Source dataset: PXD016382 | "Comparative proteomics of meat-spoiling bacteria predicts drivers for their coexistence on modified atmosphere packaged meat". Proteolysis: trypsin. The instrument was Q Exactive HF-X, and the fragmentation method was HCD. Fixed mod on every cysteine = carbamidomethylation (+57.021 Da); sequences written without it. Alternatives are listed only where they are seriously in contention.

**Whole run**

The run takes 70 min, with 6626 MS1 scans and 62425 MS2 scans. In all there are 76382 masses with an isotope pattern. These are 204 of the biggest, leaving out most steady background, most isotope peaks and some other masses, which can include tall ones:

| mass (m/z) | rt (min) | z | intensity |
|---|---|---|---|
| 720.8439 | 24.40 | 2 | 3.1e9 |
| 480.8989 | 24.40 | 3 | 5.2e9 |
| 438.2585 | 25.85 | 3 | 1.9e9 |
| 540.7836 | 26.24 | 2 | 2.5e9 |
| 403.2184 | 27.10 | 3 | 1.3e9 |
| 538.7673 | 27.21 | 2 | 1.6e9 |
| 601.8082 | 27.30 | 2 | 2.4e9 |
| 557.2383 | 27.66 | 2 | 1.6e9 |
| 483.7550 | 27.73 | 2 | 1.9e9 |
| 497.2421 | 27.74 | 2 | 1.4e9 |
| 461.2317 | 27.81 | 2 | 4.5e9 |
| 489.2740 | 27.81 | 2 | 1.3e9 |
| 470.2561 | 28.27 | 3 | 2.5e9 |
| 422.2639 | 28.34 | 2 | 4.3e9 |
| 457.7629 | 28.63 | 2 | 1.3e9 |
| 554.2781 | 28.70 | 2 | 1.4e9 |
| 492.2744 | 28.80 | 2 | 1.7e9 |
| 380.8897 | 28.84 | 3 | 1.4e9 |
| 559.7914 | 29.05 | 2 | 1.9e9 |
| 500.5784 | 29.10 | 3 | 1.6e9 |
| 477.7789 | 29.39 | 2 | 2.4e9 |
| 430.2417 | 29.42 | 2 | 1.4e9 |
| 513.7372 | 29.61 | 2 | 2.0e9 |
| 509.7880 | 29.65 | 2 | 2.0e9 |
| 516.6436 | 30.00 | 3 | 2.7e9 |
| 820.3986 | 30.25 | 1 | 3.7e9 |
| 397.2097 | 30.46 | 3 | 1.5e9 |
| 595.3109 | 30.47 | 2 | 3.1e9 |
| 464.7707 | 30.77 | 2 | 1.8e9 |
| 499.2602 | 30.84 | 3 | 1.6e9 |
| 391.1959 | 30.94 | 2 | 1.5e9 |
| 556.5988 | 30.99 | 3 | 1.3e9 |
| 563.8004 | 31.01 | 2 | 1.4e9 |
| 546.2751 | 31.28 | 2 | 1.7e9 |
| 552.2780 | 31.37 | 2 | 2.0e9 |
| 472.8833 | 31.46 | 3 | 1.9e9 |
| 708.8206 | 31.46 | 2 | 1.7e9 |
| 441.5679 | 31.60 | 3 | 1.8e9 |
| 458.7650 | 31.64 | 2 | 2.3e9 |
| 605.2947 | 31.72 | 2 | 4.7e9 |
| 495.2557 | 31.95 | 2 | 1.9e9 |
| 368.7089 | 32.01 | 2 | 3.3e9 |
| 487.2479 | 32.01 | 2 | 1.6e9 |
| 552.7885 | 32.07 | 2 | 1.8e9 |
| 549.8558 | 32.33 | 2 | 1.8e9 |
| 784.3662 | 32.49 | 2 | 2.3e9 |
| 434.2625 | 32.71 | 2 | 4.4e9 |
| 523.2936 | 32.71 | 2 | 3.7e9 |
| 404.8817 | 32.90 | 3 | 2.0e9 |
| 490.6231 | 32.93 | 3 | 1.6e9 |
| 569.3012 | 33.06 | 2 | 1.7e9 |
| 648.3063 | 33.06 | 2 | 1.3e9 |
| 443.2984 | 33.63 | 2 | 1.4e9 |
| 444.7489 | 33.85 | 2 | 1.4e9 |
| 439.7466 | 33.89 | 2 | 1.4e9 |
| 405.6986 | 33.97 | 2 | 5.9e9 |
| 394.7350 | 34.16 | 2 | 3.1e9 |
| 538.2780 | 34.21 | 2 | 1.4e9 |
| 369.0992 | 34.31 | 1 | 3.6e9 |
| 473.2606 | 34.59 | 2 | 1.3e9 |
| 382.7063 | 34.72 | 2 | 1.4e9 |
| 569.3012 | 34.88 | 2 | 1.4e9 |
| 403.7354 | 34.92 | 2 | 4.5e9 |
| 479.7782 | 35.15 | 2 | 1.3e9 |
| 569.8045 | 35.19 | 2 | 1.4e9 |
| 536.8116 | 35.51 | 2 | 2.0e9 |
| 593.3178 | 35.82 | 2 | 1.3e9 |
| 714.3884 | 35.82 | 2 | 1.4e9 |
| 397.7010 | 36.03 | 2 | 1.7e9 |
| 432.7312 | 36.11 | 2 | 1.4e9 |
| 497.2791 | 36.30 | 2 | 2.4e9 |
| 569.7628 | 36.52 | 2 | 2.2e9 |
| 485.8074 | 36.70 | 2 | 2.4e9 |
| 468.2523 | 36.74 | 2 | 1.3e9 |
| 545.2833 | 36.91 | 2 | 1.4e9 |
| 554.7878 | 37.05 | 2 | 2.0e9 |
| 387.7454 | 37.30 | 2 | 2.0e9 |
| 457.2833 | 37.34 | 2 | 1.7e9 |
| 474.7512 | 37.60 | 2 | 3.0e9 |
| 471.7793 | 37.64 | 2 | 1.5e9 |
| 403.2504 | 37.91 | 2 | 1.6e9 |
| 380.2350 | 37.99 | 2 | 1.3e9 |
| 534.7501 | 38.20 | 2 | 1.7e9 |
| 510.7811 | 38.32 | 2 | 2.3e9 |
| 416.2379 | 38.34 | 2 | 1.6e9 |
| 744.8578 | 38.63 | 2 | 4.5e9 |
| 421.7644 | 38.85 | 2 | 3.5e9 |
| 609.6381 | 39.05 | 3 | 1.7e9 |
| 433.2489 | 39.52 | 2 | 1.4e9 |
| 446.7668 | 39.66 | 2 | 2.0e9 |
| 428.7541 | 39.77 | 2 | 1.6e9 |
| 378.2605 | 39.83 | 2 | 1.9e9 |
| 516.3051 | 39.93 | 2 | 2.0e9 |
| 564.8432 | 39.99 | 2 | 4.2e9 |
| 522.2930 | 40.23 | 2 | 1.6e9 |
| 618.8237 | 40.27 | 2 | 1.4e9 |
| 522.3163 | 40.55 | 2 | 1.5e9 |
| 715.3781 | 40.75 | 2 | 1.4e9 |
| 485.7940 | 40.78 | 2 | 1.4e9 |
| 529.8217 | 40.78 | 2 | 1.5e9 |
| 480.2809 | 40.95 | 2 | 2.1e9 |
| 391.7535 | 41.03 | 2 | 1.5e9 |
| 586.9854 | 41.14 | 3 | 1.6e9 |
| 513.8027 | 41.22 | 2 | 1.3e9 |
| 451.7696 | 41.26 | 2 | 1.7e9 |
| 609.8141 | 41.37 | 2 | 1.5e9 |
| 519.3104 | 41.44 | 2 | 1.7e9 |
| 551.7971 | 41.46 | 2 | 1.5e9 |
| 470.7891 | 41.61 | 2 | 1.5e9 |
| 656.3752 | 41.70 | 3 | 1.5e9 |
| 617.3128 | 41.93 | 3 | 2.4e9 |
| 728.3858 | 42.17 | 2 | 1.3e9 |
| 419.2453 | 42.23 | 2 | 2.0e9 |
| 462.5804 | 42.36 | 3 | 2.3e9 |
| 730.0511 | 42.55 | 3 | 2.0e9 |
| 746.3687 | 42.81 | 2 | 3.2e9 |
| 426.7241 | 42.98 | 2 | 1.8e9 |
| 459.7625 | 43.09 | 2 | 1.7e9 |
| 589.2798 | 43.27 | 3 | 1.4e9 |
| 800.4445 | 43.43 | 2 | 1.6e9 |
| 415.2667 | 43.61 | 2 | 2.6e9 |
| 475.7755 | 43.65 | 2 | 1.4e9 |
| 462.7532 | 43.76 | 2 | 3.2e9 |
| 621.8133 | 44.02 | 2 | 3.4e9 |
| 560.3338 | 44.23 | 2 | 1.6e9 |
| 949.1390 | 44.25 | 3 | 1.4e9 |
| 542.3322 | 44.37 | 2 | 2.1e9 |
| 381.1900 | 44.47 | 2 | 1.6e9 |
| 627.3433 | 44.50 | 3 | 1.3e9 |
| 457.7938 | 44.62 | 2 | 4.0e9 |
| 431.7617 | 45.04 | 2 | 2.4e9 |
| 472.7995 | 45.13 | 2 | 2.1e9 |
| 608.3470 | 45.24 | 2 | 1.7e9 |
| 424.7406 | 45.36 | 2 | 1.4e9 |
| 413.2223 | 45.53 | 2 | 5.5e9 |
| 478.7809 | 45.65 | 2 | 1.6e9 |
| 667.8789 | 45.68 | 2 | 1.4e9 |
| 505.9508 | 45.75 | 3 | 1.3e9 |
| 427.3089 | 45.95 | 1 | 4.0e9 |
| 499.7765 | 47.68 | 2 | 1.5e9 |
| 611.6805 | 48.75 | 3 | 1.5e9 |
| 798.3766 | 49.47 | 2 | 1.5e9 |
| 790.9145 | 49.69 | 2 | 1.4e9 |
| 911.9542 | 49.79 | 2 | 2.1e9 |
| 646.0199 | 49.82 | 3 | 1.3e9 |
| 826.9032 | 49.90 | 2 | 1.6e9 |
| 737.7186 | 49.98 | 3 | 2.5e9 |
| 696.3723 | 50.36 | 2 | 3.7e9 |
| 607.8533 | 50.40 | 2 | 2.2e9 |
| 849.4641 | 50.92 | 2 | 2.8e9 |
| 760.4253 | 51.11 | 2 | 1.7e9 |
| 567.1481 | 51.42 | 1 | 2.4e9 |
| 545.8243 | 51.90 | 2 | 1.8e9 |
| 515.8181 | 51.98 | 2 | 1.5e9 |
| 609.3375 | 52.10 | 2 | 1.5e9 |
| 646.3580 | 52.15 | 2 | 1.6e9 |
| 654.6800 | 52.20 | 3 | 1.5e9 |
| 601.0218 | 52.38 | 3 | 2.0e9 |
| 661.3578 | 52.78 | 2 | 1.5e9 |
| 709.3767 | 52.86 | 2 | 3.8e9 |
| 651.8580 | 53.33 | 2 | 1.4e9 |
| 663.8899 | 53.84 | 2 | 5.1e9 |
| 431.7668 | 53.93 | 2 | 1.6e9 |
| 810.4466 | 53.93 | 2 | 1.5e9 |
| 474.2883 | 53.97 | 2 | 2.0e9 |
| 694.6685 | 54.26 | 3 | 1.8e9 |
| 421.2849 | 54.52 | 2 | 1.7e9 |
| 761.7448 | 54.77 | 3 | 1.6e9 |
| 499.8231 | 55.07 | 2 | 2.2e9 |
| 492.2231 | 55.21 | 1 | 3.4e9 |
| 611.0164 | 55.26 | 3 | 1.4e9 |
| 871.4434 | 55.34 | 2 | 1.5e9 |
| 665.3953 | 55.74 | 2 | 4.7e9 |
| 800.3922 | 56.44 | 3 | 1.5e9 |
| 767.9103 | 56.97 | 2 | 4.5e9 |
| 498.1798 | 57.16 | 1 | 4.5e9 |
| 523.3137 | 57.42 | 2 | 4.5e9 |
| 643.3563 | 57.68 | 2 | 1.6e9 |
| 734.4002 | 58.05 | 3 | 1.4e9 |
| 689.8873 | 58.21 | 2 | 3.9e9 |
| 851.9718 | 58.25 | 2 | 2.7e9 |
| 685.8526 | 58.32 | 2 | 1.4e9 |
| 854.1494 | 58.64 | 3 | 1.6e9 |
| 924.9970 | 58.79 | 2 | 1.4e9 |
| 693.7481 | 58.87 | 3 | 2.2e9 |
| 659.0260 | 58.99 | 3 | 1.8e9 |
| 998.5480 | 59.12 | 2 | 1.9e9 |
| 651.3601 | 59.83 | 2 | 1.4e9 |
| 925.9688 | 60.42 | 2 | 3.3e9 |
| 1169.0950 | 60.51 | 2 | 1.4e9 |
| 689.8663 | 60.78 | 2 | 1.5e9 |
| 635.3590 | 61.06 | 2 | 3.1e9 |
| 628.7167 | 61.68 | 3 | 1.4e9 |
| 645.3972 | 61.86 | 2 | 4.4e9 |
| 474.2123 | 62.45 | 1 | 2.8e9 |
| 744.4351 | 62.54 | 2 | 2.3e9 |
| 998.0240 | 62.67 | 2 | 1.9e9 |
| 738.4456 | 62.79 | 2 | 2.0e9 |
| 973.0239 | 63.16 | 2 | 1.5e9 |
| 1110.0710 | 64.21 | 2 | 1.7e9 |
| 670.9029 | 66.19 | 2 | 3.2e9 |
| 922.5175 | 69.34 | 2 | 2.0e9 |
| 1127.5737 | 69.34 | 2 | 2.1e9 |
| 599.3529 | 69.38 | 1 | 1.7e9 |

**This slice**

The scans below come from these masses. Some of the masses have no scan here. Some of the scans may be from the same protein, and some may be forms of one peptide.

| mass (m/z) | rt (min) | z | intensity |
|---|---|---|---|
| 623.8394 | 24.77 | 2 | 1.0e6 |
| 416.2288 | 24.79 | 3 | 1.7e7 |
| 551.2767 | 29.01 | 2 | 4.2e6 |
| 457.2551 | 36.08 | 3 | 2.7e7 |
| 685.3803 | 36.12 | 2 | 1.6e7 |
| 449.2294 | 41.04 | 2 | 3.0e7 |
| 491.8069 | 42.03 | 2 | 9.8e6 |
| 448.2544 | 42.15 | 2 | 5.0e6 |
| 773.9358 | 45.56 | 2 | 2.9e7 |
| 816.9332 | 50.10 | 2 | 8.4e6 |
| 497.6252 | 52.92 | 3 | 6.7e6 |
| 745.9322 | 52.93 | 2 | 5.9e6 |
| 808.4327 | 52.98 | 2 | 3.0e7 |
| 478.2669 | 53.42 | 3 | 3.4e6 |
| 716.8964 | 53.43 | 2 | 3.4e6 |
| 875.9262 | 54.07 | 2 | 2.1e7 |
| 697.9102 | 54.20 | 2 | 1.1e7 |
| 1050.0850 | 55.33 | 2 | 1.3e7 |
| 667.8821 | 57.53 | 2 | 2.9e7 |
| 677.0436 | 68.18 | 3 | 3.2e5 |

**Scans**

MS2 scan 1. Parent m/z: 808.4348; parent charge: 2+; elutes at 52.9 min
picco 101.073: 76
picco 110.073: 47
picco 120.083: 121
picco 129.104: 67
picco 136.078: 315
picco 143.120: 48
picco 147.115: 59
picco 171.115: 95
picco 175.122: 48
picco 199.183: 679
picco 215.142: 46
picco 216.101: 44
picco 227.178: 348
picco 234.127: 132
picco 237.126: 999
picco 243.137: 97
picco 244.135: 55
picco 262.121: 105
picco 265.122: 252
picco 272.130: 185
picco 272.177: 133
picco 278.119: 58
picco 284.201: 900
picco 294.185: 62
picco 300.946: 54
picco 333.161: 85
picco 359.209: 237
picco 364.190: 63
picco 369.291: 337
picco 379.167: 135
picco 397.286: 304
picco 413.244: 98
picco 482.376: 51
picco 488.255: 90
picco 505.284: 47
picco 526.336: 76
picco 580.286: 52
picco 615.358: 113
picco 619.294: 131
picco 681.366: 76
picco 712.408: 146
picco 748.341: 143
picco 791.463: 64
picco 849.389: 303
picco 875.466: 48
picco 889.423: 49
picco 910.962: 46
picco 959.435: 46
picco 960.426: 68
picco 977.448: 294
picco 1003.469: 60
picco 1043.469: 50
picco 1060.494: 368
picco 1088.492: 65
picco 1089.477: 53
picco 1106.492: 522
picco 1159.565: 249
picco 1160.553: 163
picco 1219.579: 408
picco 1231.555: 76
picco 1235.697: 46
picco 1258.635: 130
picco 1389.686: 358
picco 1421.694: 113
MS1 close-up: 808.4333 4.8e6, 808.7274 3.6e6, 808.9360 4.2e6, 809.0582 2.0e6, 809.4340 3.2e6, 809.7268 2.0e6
Labelled peaks: 175.122 = y1 +R | 272.177 = y2 +P | 359.209 = y3 +S | 488.255 = y4 +E | 619.294 = y5 +M | 748.341 = y6 +E | 849.389 = y7 +T | 977.448 = y8 +Q | 1106.492 = y9 +E | 1219.579 = y10 +L | 1389.686 = y12 +GL | 227.178 = b2 +II | 284.201 = b3 +G | 397.286 = b4 +L | 959.435 = y8-18 | 960.426 = y8-17 | 1088.492 = y9-18 | 199.183 = a2 | 369.291 = a4 | 143.120 = internal IG-28 | 171.115 = internal IG | 215.142 = internal LE-28 | 243.137 = internal LE | 413.244 = internal GLLE | 101.073 = Imm-Q
Call: IIGLLEQTEMESPR (prob. 99%)
Source protein: Septum site-determining protein MinD (minD, A0AAW9JUJ1)

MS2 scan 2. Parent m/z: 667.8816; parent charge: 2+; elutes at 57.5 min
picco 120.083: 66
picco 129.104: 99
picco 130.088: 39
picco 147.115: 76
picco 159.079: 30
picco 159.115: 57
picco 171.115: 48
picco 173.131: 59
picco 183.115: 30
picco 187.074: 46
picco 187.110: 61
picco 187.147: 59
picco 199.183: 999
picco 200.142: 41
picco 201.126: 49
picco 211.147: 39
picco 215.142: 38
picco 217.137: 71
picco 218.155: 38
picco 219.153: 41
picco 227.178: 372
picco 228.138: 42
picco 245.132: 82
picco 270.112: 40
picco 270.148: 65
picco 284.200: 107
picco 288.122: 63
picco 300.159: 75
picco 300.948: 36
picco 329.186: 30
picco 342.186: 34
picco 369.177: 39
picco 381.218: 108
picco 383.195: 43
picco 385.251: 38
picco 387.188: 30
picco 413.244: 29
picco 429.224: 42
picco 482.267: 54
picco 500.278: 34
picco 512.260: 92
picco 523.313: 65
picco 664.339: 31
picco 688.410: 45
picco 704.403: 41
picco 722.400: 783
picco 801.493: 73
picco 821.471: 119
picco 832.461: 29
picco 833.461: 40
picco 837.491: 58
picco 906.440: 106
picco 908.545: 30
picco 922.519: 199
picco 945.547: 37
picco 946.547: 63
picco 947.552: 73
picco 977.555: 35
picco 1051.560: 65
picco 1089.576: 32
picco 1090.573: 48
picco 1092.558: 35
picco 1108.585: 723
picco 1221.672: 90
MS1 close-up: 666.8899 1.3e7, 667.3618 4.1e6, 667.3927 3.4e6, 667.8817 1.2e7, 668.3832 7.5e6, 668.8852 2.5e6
Labelled peaks: 147.115 = y1 +K | 381.218 = y3 +SF | 512.260 = y4 +M | 722.400 = y6 +PL | 821.471 = y7 +V | 922.519 = y8 +T | 1051.560 = y9 +E | 1108.585 = y10 +G | 1221.672 = y11 +L | 227.178 = b2 +IL | 284.200 = b3 +G | 413.244 = b4 +E | 129.104 = y1-18 | 130.088 = y1-17 | 1090.573 = y10-18 | 199.183 = a2 | 385.251 = a4 | 159.079 = internal GE-28 | 171.115 = internal LG | 173.131 = internal TV-28 | 183.115 = internal TV-18 | 187.074 = internal GE | 201.126 = internal TV | 211.147 = internal PL | 270.112 = internal GET-18 | 288.122 = internal GET | 300.159 = internal LGE | 342.186 = internal PLM | 429.224 = internal PLMS | 120.083 = Imm-F
Call: ILGETVPLMSFK (prob. 99%)
Source protein: Septum site-determining protein MinD (minD, A0AAW9JUJ1)

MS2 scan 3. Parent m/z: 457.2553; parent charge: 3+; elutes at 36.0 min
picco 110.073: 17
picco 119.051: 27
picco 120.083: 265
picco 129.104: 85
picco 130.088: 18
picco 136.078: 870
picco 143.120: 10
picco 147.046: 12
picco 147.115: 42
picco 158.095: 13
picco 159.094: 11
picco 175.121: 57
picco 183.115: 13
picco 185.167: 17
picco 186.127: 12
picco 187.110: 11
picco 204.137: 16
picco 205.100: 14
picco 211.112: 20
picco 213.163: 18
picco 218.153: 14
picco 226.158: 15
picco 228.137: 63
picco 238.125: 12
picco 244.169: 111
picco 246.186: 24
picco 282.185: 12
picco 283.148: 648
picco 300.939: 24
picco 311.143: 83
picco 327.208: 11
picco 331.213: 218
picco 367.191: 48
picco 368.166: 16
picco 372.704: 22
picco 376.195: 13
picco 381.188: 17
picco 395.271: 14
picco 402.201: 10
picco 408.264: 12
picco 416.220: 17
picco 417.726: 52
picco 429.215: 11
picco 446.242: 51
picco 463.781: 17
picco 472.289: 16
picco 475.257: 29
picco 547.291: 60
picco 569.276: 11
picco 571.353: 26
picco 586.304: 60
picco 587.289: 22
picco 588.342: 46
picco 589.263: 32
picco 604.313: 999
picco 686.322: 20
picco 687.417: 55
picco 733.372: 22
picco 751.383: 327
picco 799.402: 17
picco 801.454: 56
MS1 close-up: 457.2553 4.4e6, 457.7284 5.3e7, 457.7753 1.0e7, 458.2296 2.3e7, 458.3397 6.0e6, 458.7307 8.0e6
Labelled peaks: 147.115 = y1 +K | 244.169 = y2 +P | 472.289 = y4 +LD | 571.353 = y5 +V | 589.263 = b6 | 686.322 = b7 +P | 799.402 = b8 +I | 129.104 = y1-18 | 130.088 = y1-17 | 226.158 = y2-18
Call: SSNKGDPIVLDPK (prob. 90%)
Source protein: Septum site-determining protein MinD (minD, A0AAW9JUJ1)

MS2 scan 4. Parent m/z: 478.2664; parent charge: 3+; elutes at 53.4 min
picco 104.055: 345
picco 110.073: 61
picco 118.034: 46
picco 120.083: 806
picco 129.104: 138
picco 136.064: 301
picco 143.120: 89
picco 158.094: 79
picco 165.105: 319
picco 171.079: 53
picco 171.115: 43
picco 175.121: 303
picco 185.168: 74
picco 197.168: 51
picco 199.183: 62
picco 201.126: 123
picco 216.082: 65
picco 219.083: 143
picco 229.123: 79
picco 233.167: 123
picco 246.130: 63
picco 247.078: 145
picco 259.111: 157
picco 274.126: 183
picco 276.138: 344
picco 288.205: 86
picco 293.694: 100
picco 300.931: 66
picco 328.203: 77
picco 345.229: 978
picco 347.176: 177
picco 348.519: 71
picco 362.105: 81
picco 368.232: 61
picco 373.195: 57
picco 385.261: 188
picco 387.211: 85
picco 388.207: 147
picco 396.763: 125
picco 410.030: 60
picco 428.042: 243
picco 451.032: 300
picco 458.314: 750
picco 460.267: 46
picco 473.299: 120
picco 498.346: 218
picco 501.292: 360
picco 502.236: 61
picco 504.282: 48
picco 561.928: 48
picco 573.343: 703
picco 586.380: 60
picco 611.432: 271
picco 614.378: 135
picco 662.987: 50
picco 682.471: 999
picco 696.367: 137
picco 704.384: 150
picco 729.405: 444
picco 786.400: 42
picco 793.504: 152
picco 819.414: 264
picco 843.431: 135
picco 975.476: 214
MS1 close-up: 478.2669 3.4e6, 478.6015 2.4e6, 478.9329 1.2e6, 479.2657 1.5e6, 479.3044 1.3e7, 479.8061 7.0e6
Labelled peaks: 175.121 = y1 +R | 288.205 = y2 +L | 345.229 = y3 +G | 458.314 = y4 +I | 573.343 = y5 +D | 704.384 = y6 +M | 819.414 = y7 +D | 388.207 = b3 +KVC | 501.292 = b4 +L | 614.378 = b5 +I | 729.405 = b6 +D | 975.476 = b8 +MD | 158.094 = y1-17 | 328.203 = y3-17 | 473.299 = a4 | 586.380 = a5 | 143.120 = internal IG-28 | 171.115 = internal IG | 201.126 = internal ID-28 | 219.083 = internal DM-28 | 229.123 = internal ID | 246.130 = internal CL-28 | 247.078 = internal DM | 274.126 = internal CL | 362.105 = internal DMD | 373.195 = internal VCL | 387.211 = internal CLI | 502.236 = internal CLID | 104.055 = Imm-M
Call: KVCLIDMDIGLR (prob. 99%)
Source protein: Septum site-determining protein MinD (minD, A0AAW9JUJ1)

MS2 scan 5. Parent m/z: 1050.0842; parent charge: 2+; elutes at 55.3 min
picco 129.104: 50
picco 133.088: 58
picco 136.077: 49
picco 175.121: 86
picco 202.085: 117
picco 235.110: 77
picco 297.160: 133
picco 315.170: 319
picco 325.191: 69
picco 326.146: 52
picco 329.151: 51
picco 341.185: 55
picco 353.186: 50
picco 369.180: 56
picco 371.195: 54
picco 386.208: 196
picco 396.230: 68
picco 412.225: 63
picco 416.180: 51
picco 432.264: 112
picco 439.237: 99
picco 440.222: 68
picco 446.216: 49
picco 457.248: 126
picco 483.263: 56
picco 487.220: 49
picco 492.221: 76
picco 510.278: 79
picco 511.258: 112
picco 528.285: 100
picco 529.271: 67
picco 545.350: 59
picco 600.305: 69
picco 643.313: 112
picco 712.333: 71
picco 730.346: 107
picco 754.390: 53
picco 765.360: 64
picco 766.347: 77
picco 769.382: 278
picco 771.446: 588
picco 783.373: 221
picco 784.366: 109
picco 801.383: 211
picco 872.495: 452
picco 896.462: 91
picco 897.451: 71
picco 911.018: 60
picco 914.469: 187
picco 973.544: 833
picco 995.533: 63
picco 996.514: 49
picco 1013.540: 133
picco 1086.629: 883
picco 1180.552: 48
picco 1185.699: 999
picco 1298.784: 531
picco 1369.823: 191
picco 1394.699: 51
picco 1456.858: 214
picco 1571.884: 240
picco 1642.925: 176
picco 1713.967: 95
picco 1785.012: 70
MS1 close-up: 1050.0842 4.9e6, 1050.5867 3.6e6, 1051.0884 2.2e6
Labelled peaks: 175.121 = y1 +R | 432.264 = y4 +SAV | 545.350 = y5 +I | 771.446 = y7 +PE | 872.495 = y8 +T | 973.544 = y9 +T | 1086.629 = y10 +I | 1185.699 = y11 +V | 1298.784 = y12 +I | 1369.823 = y13 +A | 1456.858 = y14 +S | 1571.884 = y15 +D | 1642.925 = y16 +A | 1713.967 = y17 +A | 1785.012 = y18 +A | 202.085 = b2 +NS | 315.170 = b3 +I | 386.208 = b4 +A | 457.248 = b5 +A | 528.285 = b6 +A | 643.313 = b7 +D | 730.346 = b8 +S | 801.383 = b9 +A | 914.469 = b10 +I | 1013.540 = b11 +V | 297.160 = b3-18 | 369.180 = b4-17 | 439.237 = b5-18 | 440.222 = b5-17 | 510.278 = b6-18 | 511.258 = b6-17 | 712.333 = b8-18 | 783.373 = b9-18 | 896.462 = b10-18 | 897.451 = b10-17 | 995.533 = b11-18 | 996.514 = b11-17 | 329.151 = internal AAAD
Call: NSIAAADSAIVITTPEISAVR (prob. 99%)
Source protein: Septum site-determining protein MinD (minD, A0AAW9JUJ1)

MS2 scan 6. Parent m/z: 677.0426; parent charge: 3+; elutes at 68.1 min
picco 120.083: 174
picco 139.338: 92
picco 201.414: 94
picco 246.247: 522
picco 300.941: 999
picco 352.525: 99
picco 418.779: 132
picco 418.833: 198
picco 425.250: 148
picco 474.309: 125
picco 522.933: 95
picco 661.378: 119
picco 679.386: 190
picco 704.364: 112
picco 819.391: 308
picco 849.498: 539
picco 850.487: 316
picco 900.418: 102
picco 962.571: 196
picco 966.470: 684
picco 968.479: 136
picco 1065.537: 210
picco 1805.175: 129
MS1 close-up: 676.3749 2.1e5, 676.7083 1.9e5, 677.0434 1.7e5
Labelled peaks: 474.309 = y4 | 704.364 = y6 +DD | 819.391 = y7 +D | 966.470 = y8 +F | 1065.537 = y9 +V | 679.386 = b6 | 849.498 = b8 +LG | 425.250 = b8^2+ | 962.571 = b9 +I | 661.378 = b6-18 | 120.083 = Imm-F
Call: HLSIDLLGIVFDDDSVIR selected as M+2 (prob. 90%)
Source protein: Septum site-determining protein MinD (minD, A0AAW9JUJ1)

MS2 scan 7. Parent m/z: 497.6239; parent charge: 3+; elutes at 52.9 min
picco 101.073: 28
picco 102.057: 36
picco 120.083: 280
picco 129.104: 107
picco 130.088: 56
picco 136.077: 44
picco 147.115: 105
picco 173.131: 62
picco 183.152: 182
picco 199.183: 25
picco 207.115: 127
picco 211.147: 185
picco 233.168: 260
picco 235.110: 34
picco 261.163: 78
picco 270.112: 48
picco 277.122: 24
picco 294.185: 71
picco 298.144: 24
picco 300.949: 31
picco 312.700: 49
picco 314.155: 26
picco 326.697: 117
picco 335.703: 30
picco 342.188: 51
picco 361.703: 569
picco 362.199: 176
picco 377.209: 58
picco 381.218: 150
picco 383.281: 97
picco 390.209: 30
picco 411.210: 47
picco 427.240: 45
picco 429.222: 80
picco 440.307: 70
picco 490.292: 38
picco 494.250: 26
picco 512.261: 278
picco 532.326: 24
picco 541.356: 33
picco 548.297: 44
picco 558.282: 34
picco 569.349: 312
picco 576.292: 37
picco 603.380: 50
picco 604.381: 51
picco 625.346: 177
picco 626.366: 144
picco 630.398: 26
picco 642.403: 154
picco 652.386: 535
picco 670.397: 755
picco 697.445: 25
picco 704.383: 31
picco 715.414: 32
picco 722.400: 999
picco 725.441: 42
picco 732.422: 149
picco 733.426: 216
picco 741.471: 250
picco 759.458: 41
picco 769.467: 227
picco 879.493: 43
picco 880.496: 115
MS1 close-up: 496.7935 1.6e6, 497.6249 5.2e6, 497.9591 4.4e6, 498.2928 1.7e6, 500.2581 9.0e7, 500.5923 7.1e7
Compared with scan 2, this peptide measures about 156.10 Da heavier. The peaks in common include that scan's y1, y3, y4 and y6. Moved by the same mass: scan 2's b2 to 383.281 (b3 here), b3 to 440.307 (b4 here), b4 to 569.349 (b5 here).
Labelled peaks: 147.115 = y1 +K | 294.185 = y2 +F | 381.218 = y3 +S | 512.261 = y4 +M | 625.346 = y5 +L | 722.400 = y6 +P | 361.703 = y6^2+ | 383.281 = b3 +RIL | 440.307 = b4 +G | 569.349 = b5 +E | 670.397 = b6 +T | 335.703 = b6^2+ | 769.467 = b7 +V | 129.104 = y1-18 | 130.088 = y1-17 | 494.250 = y4-18 | 704.383 = y6-18 | 652.386 = b6-18 | 326.697 = b6-18^2+ | 541.356 = a5 | 642.403 = a6 | 741.471 = a7 | 183.152 = internal PL-28 | 207.115 = internal SF-28 | 211.147 = internal PL | 235.110 = internal SF | 342.188 = internal PLM | 429.222 = internal PLMS | 576.292 = internal PLMSF | 102.057 = Imm-E | 120.083 = Imm-F
Call: RILGETVPLMSFK (prob. 99%)
Source protein: Septum site-determining protein MinD (minD, A0AAW9JUJ1)
Likely also present: LFEILTEK/2 at m/z 496.79, with 261.163 = b2 | 377.209 = y3 | 390.209 = b3 | 490.292 = y4 | 603.380 = y5 | 732.422 = y6 | 879.493 = y7

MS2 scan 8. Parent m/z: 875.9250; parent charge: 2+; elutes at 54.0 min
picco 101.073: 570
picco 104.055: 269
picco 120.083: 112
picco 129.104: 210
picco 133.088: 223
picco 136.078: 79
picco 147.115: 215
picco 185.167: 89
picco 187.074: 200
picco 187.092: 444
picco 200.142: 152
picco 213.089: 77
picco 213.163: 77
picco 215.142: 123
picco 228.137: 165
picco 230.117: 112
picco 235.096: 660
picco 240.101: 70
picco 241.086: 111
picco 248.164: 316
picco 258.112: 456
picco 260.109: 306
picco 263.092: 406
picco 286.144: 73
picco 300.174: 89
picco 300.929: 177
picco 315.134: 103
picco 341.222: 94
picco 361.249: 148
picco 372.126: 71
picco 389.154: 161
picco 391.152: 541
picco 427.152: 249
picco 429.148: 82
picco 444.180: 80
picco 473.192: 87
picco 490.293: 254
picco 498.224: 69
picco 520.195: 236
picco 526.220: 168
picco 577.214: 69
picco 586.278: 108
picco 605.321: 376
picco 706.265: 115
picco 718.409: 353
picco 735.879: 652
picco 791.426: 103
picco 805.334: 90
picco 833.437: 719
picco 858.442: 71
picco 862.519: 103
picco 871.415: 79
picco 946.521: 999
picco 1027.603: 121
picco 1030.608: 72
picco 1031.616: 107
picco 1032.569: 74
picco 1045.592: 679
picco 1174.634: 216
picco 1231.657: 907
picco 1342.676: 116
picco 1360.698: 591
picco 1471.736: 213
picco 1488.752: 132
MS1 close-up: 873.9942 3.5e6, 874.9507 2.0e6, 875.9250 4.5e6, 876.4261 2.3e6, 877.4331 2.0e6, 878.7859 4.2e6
Labelled peaks: 147.115 = y1 +K | 248.164 = y2 +T | 361.249 = y3 +I | 490.293 = y4 +E | 605.321 = y5 +D | 718.409 = y6 +I | 833.437 = y7 +D | 946.521 = y8 +L | 1045.592 = y9 +V | 1174.634 = y10 +E | 1231.657 = y11 +G | 1360.698 = y12 +E | 1488.752 = y13 +Q | 263.092 = b2 +MM | 391.152 = b3 +Q | 520.195 = b4 +E | 577.214 = b5 +G | 706.265 = b6 +E | 805.334 = b7 +V | 129.104 = y1-18 | 1471.736 = y13-17 | 735.879 = y13-18^2+ | 235.096 = a2 | 185.167 = internal VL-28 | 187.074 = internal EG | 213.163 = internal VL | 215.142 = internal IT | 230.117 = internal QE-28 | 240.101 = internal QE-18 | 258.112 = internal QE | 260.109 = internal MQ | 286.144 = internal GEV | 315.134 = internal QEG | 389.154 = internal MQE | 444.180 = internal QEGE | 473.192 = internal DIDE | 101.073 = Imm-Q | 104.055 = Imm-M
Call: MMQEGEVLDIDEITK (prob. 99%)
Source protein: Septum site-determining protein MinD (minD, A0AAW9JUJ1)

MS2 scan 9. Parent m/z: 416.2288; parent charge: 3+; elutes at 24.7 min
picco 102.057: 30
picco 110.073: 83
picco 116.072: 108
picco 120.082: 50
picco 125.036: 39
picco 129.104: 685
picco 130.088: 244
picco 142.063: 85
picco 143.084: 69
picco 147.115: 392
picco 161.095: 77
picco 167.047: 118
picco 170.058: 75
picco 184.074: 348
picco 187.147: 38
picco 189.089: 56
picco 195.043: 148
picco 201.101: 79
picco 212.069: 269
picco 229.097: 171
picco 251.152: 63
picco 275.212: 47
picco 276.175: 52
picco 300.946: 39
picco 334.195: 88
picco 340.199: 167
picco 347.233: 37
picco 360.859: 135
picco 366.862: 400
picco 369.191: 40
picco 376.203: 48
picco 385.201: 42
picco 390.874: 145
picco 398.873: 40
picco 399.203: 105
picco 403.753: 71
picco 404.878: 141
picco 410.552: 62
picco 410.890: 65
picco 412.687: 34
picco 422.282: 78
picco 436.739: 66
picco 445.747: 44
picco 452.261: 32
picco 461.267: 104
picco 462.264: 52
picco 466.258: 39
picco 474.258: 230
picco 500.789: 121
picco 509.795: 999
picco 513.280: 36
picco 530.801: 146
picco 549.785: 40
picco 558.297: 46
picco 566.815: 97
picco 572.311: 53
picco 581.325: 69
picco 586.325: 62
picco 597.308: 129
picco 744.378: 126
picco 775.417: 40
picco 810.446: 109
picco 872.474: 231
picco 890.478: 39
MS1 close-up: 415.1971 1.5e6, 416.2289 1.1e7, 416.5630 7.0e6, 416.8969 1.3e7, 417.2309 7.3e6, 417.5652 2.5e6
Labelled peaks: 147.115 = y1 +K | 275.212 = y2 +K | 422.282 = y3 +F | 403.753 = y6^2+ +RVE | 461.267 = y7^2+ +D | 509.795 = y8^2+ +P | 340.199 = y8^3+ | 566.815 = y9^2+ +N | 229.097 = b2 +NN | 129.104 = y1-18 | 130.088 = y1-17 | 452.261 = y7-18^2+ | 500.789 = y8-18^2+ | 212.069 = b2-17 | 201.101 = a2 | 410.552 = precursor-17^3+ | 369.191 = internal PDR | 597.308 = internal PDRVE | 744.378 = internal PDRVEF | 102.057 = Imm-E | 120.082 = Imm-F | 410.890 = precursor-17^3+ 13C
Call: NNPDRVEFKK (prob. 99%)
Source protein: Large ribosomal subunit protein bL33 (rpmG, A0AAW9K7I7)

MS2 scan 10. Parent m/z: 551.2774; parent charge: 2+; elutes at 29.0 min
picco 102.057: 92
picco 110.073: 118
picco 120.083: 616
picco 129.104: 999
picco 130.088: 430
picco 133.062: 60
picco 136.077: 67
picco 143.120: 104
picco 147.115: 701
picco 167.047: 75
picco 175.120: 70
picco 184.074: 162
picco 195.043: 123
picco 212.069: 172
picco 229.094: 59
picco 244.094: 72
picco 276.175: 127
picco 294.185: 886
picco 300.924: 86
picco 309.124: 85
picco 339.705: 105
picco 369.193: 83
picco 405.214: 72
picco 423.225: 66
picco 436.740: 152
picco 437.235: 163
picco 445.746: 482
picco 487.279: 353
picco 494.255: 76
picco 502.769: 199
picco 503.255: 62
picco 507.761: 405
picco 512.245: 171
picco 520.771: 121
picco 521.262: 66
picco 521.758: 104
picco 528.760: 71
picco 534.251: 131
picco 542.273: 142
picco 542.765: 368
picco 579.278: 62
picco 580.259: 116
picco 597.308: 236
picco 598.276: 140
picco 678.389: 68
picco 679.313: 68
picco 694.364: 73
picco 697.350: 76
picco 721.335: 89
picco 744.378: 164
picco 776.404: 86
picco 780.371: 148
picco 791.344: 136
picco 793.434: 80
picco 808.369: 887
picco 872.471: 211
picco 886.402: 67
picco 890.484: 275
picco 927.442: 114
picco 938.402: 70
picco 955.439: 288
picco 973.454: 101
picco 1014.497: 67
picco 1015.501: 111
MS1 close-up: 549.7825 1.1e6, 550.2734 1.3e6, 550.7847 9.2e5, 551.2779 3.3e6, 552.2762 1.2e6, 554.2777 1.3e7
Labelled peaks: 147.115 = y1 +K | 294.185 = y2 +F | 423.225 = y3 +E | 339.705 = y5^2+ +RV | 793.434 = y6 +D | 890.484 = y7 +P | 445.746 = y7^2+ | 502.769 = y8^2+ +N | 212.069 = b2 +N(-nh3)N | 309.124 = b3 +P | 580.259 = b5 +DR | 808.369 = b7 +VE | 955.439 = b8 +F | 129.104 = y1-18 | 130.088 = y1-17 | 276.175 = y2-18 | 776.404 = y6-17 | 872.471 = y7-18 | 436.740 = y7-18^2+ | 437.235 = y7-17^2+ | 494.255 = y8-17^2+ | 195.043 = b2-17 | 791.344 = b7-17 | 184.074 = a2 | 780.371 = a7 | 927.442 = a8 | 542.273 = precursor-18^2+ | 542.765 = precursor-17^2+ | 369.193 = internal PDR | 597.308 = internal PDRVE | 744.378 = internal PDRVEF | 102.057 = Imm-E | 120.083 = Imm-F
Call: N(-nh3)NPDRVEFK (prob. 40%); alternatively NN(-nh3)PDRVEFK (prob. 35%)
Localization is not certain.
Source protein: Large ribosomal subunit protein bL33 (rpmG, A0AAW9K7I7), if the peptide is right

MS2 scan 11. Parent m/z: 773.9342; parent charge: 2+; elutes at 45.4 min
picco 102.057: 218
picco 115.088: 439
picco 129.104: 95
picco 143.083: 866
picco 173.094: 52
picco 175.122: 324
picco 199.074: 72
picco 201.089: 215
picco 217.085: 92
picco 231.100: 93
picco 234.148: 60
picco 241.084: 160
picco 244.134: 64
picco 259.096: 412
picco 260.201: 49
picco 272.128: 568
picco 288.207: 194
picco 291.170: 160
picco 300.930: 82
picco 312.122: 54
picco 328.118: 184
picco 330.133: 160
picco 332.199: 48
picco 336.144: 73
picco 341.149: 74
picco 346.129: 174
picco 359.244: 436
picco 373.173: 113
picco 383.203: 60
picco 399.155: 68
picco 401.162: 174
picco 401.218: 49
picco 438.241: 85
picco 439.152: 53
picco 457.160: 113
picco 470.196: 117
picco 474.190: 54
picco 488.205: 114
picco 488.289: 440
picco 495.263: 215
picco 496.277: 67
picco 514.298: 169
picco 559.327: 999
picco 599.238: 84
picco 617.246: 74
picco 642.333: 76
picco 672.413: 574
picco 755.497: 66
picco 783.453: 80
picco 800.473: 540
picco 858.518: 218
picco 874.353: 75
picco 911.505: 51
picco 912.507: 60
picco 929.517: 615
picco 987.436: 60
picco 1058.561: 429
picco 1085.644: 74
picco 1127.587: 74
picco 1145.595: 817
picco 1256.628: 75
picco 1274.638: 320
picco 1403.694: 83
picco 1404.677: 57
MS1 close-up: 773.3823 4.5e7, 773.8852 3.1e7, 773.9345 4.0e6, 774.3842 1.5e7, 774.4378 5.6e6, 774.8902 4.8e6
Labelled peaks: 332.199 = y3 +QGK | 858.518 = y9 | 1085.644 = y11 +NI | 272.128 = b3-18 | 373.173 = b4-18
Call: TTSTANIGTALALQGK (prob. 60%)
Source protein: Septum site-determining protein MinD (minD, A0AAW9JUJ1), if the peptide is right

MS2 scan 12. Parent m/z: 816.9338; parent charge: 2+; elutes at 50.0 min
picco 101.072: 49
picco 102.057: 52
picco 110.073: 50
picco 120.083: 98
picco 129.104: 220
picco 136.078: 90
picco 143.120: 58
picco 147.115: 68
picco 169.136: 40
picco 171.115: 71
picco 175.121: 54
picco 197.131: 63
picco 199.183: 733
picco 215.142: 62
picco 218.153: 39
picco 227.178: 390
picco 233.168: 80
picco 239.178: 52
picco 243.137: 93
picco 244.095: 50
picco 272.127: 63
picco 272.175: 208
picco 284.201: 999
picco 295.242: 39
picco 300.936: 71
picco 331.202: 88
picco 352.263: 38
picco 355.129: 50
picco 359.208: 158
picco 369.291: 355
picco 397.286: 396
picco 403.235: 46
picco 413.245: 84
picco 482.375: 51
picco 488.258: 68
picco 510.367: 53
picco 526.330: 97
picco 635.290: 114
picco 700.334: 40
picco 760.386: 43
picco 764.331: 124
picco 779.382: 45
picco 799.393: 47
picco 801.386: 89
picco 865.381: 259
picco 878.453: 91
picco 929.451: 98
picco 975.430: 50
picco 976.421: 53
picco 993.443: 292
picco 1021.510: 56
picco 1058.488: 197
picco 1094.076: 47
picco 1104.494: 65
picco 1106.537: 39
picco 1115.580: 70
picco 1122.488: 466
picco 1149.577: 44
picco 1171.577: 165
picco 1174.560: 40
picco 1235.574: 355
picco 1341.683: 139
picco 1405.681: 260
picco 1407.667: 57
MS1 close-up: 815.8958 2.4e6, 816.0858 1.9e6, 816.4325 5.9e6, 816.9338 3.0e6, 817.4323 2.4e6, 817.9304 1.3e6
Labelled peaks: 175.121 = y1 +R | 272.175 = y2 +P | 359.208 = y3 +S | 635.290 = y5 +M(ox)E | 764.331 = y6 +E | 865.381 = y7 +T | 993.443 = y8 +Q | 1122.488 = y9 +E | 1235.574 = y10 +L | 1405.681 = y12 +GL | 227.178 = b2 +II | 284.201 = b3 +G | 397.286 = b4 +L | 510.367 = b5 +L | 700.334 = y6-64 | 801.386 = y7-64 | 975.430 = y8-18 | 976.421 = y8-17 | 1058.488 = y9-64 | 1171.577 = y10-64 | 1341.683 = y12-64 | 199.183 = a2 | 369.291 = a4 | 482.375 = a5 | 143.120 = internal IG-28 | 171.115 = internal IG | 215.142 = internal LE-28 | 243.137 = internal LE | 413.245 = internal GLLE | 101.072 = Imm-Q | 102.057 = Imm-E
Call: IIGLLEQTEM(ox)ESPR selected as M+1 (prob. 99%)
Source protein: Septum site-determining protein MinD (minD, A0AAW9JUJ1)

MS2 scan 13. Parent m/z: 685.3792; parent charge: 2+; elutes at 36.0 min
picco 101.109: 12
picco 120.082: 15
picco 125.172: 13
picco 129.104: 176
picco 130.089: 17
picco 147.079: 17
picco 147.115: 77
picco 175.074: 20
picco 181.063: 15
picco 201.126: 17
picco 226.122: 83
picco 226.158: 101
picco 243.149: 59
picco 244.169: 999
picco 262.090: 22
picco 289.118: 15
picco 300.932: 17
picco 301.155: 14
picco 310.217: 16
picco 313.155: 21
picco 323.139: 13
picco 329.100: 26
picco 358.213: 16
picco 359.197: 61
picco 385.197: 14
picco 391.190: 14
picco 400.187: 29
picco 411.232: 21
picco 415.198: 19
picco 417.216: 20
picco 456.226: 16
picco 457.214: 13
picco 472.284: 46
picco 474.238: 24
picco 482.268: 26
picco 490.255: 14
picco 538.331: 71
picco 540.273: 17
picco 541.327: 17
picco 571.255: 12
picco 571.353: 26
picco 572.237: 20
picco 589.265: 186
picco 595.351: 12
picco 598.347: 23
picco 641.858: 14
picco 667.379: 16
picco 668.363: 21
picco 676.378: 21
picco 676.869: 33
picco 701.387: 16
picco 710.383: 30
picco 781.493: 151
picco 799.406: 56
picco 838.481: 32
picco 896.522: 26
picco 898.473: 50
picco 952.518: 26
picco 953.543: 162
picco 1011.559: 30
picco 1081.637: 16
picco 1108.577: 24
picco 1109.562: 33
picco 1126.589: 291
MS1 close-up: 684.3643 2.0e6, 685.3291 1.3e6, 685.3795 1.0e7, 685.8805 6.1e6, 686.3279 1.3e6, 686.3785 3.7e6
The same neutral mass as scan 3, in a different charge state and at about the same time. Shared peaks include that scan's b6, b8, y1, y2, y4 and y5.
Labelled peaks: 147.115 = y1 +K | 244.169 = y2 +P | 359.197 = y3 +D | 472.284 = y4 +L | 571.353 = y5 +V | 781.493 = y7 +PI | 896.522 = y8 +D | 953.543 = y9 +G | 1081.637 = y10 +K | 541.327 = y10^2+ | 598.347 = y11^2+ +N | 641.858 = y12^2+ +S | 175.074 = b2 +SS | 289.118 = b3 +N | 417.216 = b4 +K | 474.238 = b5 +G | 589.265 = b6 +D | 799.406 = b8 +PI | 898.473 = b9 +V | 1011.559 = b10 +L | 1126.589 = b11 +D | 129.104 = y1-18 | 130.089 = y1-17 | 226.158 = y2-18 | 400.187 = b4-17 | 456.226 = b5-18 | 457.214 = b5-17 | 571.255 = b6-18 | 572.237 = b6-17 | 1108.577 = b11-18 | 1109.562 = b11-17 | 147.079 = a2 | 676.378 = precursor-18^2+ | 676.869 = precursor-17^2+ | 243.149 = internal NK | 301.155 = internal KGD | 310.217 = internal PIV | 415.198 = internal NKGD | 538.331 = internal PIVLD | 101.109 = Imm-K
Call: SSNKGDPIVLDPK (prob. 99%)
Source protein: Septum site-determining protein MinD (minD, A0AAW9JUJ1)

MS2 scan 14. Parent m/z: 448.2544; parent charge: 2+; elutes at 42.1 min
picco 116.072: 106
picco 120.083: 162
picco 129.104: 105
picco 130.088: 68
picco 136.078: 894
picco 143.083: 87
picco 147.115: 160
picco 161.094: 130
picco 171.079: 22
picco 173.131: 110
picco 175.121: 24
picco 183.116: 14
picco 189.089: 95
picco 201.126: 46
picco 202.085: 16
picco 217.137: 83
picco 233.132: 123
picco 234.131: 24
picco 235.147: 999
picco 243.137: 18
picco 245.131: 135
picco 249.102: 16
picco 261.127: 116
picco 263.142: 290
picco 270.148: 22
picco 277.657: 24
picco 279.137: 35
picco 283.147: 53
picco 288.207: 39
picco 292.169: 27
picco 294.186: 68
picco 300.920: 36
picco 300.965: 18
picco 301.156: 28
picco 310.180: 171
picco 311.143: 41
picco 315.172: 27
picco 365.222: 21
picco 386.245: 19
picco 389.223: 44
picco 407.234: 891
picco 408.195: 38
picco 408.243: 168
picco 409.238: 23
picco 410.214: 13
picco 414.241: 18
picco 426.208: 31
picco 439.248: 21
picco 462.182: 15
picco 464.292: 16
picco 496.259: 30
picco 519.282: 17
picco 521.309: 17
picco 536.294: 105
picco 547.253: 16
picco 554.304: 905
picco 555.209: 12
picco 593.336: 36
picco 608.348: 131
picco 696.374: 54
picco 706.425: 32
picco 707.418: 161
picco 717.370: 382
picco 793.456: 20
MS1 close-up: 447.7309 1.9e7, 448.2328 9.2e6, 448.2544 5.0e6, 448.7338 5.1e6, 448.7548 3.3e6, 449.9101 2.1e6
Labelled peaks: 147.115 = y1 +K | 294.186 = y2 +F | 608.348 = y5 +SNI | 707.418 = y6 +V | 189.089 = b2 +ST | 129.104 = y1-18 | 130.088 = y1-17 | 171.079 = b2-18 | 270.148 = b3-18 | 161.094 = a2 | 439.248 = precursor-18^2+ | 120.083 = Imm-F
Call: STVSNIFK (prob. 85%)
Source protein: Dephospho-CoA kinase (coaE, A0AAW9K978)
Likely also present: TSIEVFAK/2 at m/z 447.76, with 365.222 = y3 | 464.292 = y4 | 593.336 = y5 | 706.425 = y6 | 793.456 = y7

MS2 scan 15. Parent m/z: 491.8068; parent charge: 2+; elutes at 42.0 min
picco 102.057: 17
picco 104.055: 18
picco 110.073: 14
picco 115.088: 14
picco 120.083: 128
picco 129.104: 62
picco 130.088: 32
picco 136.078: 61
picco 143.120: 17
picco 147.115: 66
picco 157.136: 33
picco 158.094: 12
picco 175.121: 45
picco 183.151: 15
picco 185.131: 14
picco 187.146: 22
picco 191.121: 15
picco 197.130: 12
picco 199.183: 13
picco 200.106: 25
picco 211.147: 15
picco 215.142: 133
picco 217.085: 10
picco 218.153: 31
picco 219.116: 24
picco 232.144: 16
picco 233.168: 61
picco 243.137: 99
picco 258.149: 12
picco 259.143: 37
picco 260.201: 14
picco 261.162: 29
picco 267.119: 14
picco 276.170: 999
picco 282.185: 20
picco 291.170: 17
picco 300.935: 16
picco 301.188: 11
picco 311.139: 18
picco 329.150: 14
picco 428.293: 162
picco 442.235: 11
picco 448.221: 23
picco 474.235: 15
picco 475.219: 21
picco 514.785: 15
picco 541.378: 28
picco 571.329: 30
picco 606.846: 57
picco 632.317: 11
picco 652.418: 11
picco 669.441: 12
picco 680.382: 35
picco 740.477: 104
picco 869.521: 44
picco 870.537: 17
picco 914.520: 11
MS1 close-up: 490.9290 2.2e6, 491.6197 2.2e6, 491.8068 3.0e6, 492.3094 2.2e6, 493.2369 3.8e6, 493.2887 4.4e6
Labelled peaks: 147.115 = y1 +K | 218.153 = y2 +A | 428.293 = y4 +PI | 541.378 = y5 +I | 669.441 = y6 +Q | 740.477 = y7 +A | 869.521 = y8 +E | 243.137 = b2 +IE | 442.235 = b4 +AQ | 129.104 = y1-18 | 130.088 = y1-17 | 652.418 = y6-17 | 215.142 = a2 | 282.185 = internal PIA | 311.139 = internal EAQ-18 | 329.150 = internal EAQ | 102.057 = Imm-E
Call: IEAQIPIAK (prob. 99%)
Source protein: Dephospho-CoA kinase (coaE, A0AAW9K978)

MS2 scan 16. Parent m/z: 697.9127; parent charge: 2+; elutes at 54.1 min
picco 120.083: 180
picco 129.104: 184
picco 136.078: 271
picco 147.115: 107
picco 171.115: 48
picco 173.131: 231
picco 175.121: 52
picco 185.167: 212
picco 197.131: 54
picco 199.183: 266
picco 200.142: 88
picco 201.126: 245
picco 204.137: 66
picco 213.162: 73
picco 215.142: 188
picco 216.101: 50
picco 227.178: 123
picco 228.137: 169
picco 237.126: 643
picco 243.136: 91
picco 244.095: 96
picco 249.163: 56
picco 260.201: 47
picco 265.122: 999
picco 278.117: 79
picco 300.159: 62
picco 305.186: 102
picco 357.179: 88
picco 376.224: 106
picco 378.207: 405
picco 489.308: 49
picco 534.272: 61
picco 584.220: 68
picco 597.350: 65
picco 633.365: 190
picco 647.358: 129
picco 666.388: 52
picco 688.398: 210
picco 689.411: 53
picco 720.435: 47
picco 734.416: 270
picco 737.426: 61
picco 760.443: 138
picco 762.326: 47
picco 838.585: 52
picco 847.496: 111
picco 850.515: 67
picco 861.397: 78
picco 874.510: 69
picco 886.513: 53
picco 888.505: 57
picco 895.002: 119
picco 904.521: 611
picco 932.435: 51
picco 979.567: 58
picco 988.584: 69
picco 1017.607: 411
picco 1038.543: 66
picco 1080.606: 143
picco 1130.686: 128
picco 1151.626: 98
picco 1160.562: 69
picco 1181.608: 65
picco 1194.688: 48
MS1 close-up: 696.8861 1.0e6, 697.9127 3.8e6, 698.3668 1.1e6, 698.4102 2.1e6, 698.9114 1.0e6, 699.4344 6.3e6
Labelled peaks: 147.115 = y1 +K | 204.137 = y2 +G | 305.186 = y3 +T | 376.224 = y4 +A | 489.308 = y5 +I | 633.365 = y7 +GS | 734.416 = y8 +T | 847.496 = y9 +L | 904.521 = y10 +G | 1017.607 = y11 +L | 1130.686 = y12 +I | 265.122 = b2 +TY | 378.207 = b3 +I | 129.104 = y1-18 | 886.513 = y10-18 | 237.126 = a2 | 171.115 = internal LG | 173.131 = internal SI-28 | 197.131 = internal LT-18 | 199.183 = internal IL-28 | 201.126 = internal SI | 215.142 = internal LT | 227.178 = internal IL | 136.078 = Imm-Y
Call: TYILGLTGSIATGK (prob. 90%)
Source protein: Dephospho-CoA kinase (coaE, A0AAW9K978)

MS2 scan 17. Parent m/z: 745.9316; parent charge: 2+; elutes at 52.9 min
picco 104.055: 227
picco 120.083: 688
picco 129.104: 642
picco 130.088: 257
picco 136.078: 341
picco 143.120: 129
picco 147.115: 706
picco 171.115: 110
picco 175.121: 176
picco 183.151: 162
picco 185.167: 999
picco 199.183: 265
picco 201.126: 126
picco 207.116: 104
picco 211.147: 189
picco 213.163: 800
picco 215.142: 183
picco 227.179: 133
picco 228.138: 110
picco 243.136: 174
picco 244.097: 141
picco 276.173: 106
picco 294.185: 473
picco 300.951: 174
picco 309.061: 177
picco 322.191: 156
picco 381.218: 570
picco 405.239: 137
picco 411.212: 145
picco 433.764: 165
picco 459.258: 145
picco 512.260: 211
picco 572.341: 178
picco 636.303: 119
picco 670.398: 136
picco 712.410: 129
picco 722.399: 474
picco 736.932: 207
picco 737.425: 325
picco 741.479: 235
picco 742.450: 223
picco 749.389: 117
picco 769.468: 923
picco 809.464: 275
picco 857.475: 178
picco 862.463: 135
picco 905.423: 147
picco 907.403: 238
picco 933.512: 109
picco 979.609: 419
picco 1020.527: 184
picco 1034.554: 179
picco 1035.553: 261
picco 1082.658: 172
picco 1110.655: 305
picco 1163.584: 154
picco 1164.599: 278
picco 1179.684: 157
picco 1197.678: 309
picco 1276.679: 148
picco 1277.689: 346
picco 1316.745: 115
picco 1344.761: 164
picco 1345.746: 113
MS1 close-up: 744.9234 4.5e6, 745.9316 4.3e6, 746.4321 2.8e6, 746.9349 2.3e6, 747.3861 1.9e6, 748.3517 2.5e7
The same neutral mass as scan 7, in a different charge state and at about the same time. Shared peaks include scan 7's b6, b7, y1, y2, y3, y4 and y6.
Labelled peaks: 147.115 = y1 +K | 294.185 = y2 +F | 381.218 = y3 +S | 512.260 = y4 +M | 722.399 = y6 +PL | 670.398 = b6 | 769.468 = b7 +V | 433.764 = b8^2+ +P | 979.609 = b9 +L | 1110.655 = b10 +M | 1197.678 = b11 +S | 1344.761 = b12 +F | 129.104 = y1-18 | 130.088 = y1-17 | 276.173 = y2-18 | 1316.745 = y12-18 | 1082.658 = a10 | 736.932 = precursor-18^2+ | 737.425 = precursor-17^2+ | 143.120 = internal LG-28 | 171.115 = internal LG | 183.151 = internal PL-28 | 199.183 = internal IL-28 | 201.126 = internal TV | 211.147 = internal PL | 227.179 = internal IL | 104.055 = Imm-M | 120.083 = Imm-F
Call: RILGETVPLMSFK (prob. 99%)
Source protein: Septum site-determining protein MinD (minD, A0AAW9JUJ1)

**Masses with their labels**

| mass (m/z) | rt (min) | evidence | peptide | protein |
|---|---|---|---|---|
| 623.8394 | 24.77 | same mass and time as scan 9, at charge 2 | NNPDRVEFKK | rpmG |
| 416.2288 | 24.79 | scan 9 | NNPDRVEFKK | rpmG |
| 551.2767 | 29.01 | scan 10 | N(-nh3)NPDRVEFK (only a guess) | rpmG, if the peptide is right |
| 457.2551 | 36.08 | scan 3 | SSNKGDPIVLDPK | minD |
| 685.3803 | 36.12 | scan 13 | SSNKGDPIVLDPK | minD |
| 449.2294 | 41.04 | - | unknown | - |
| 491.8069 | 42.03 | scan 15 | IEAQIPIAK | coaE |
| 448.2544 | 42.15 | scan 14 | STVSNIFK | coaE |
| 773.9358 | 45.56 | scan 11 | TTSTANIGTALALQGK (uncertain) | minD, if the peptide is right |
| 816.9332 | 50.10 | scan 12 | IIGLLEQTEM(ox)ESPR selected as M+1 | minD |
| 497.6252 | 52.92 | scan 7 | RILGETVPLMSFK | minD |
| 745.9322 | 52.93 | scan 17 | RILGETVPLMSFK | minD |
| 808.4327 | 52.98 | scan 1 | IIGLLEQTEMESPR | minD |
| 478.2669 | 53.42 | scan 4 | KVCLIDMDIGLR | minD |
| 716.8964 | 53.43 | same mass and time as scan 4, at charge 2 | KVCLIDMDIGLR | minD |
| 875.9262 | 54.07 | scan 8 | MMQEGEVLDIDEITK | minD |
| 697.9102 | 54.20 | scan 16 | TYILGLTGSIATGK | coaE |
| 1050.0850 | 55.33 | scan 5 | NSIAAADSAIVITTPEISAVR | minD |
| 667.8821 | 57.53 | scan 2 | ILGETVPLMSFK | minD |
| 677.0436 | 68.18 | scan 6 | HLSIDLLGIVFDDDSVIR selected as M+2 | minD |

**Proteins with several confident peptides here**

- Scans 1, 2, 3, 4, 5, 6, 7, 8, 12, 13 and 17: 8 peptides of Septum site-determining protein MinD (minD, A0AAW9JUJ1). These scans cover residues 33-44, 131-151, 156-169, 179-224 and 237-249 of its 262 residues. Scan 11 may belong here too.
- Scans 14, 15 and 16: 3 peptides of Dephospho-CoA kinase (coaE, A0AAW9K978). These scans cover residues 2-23 and 160-168 of its 204 residues.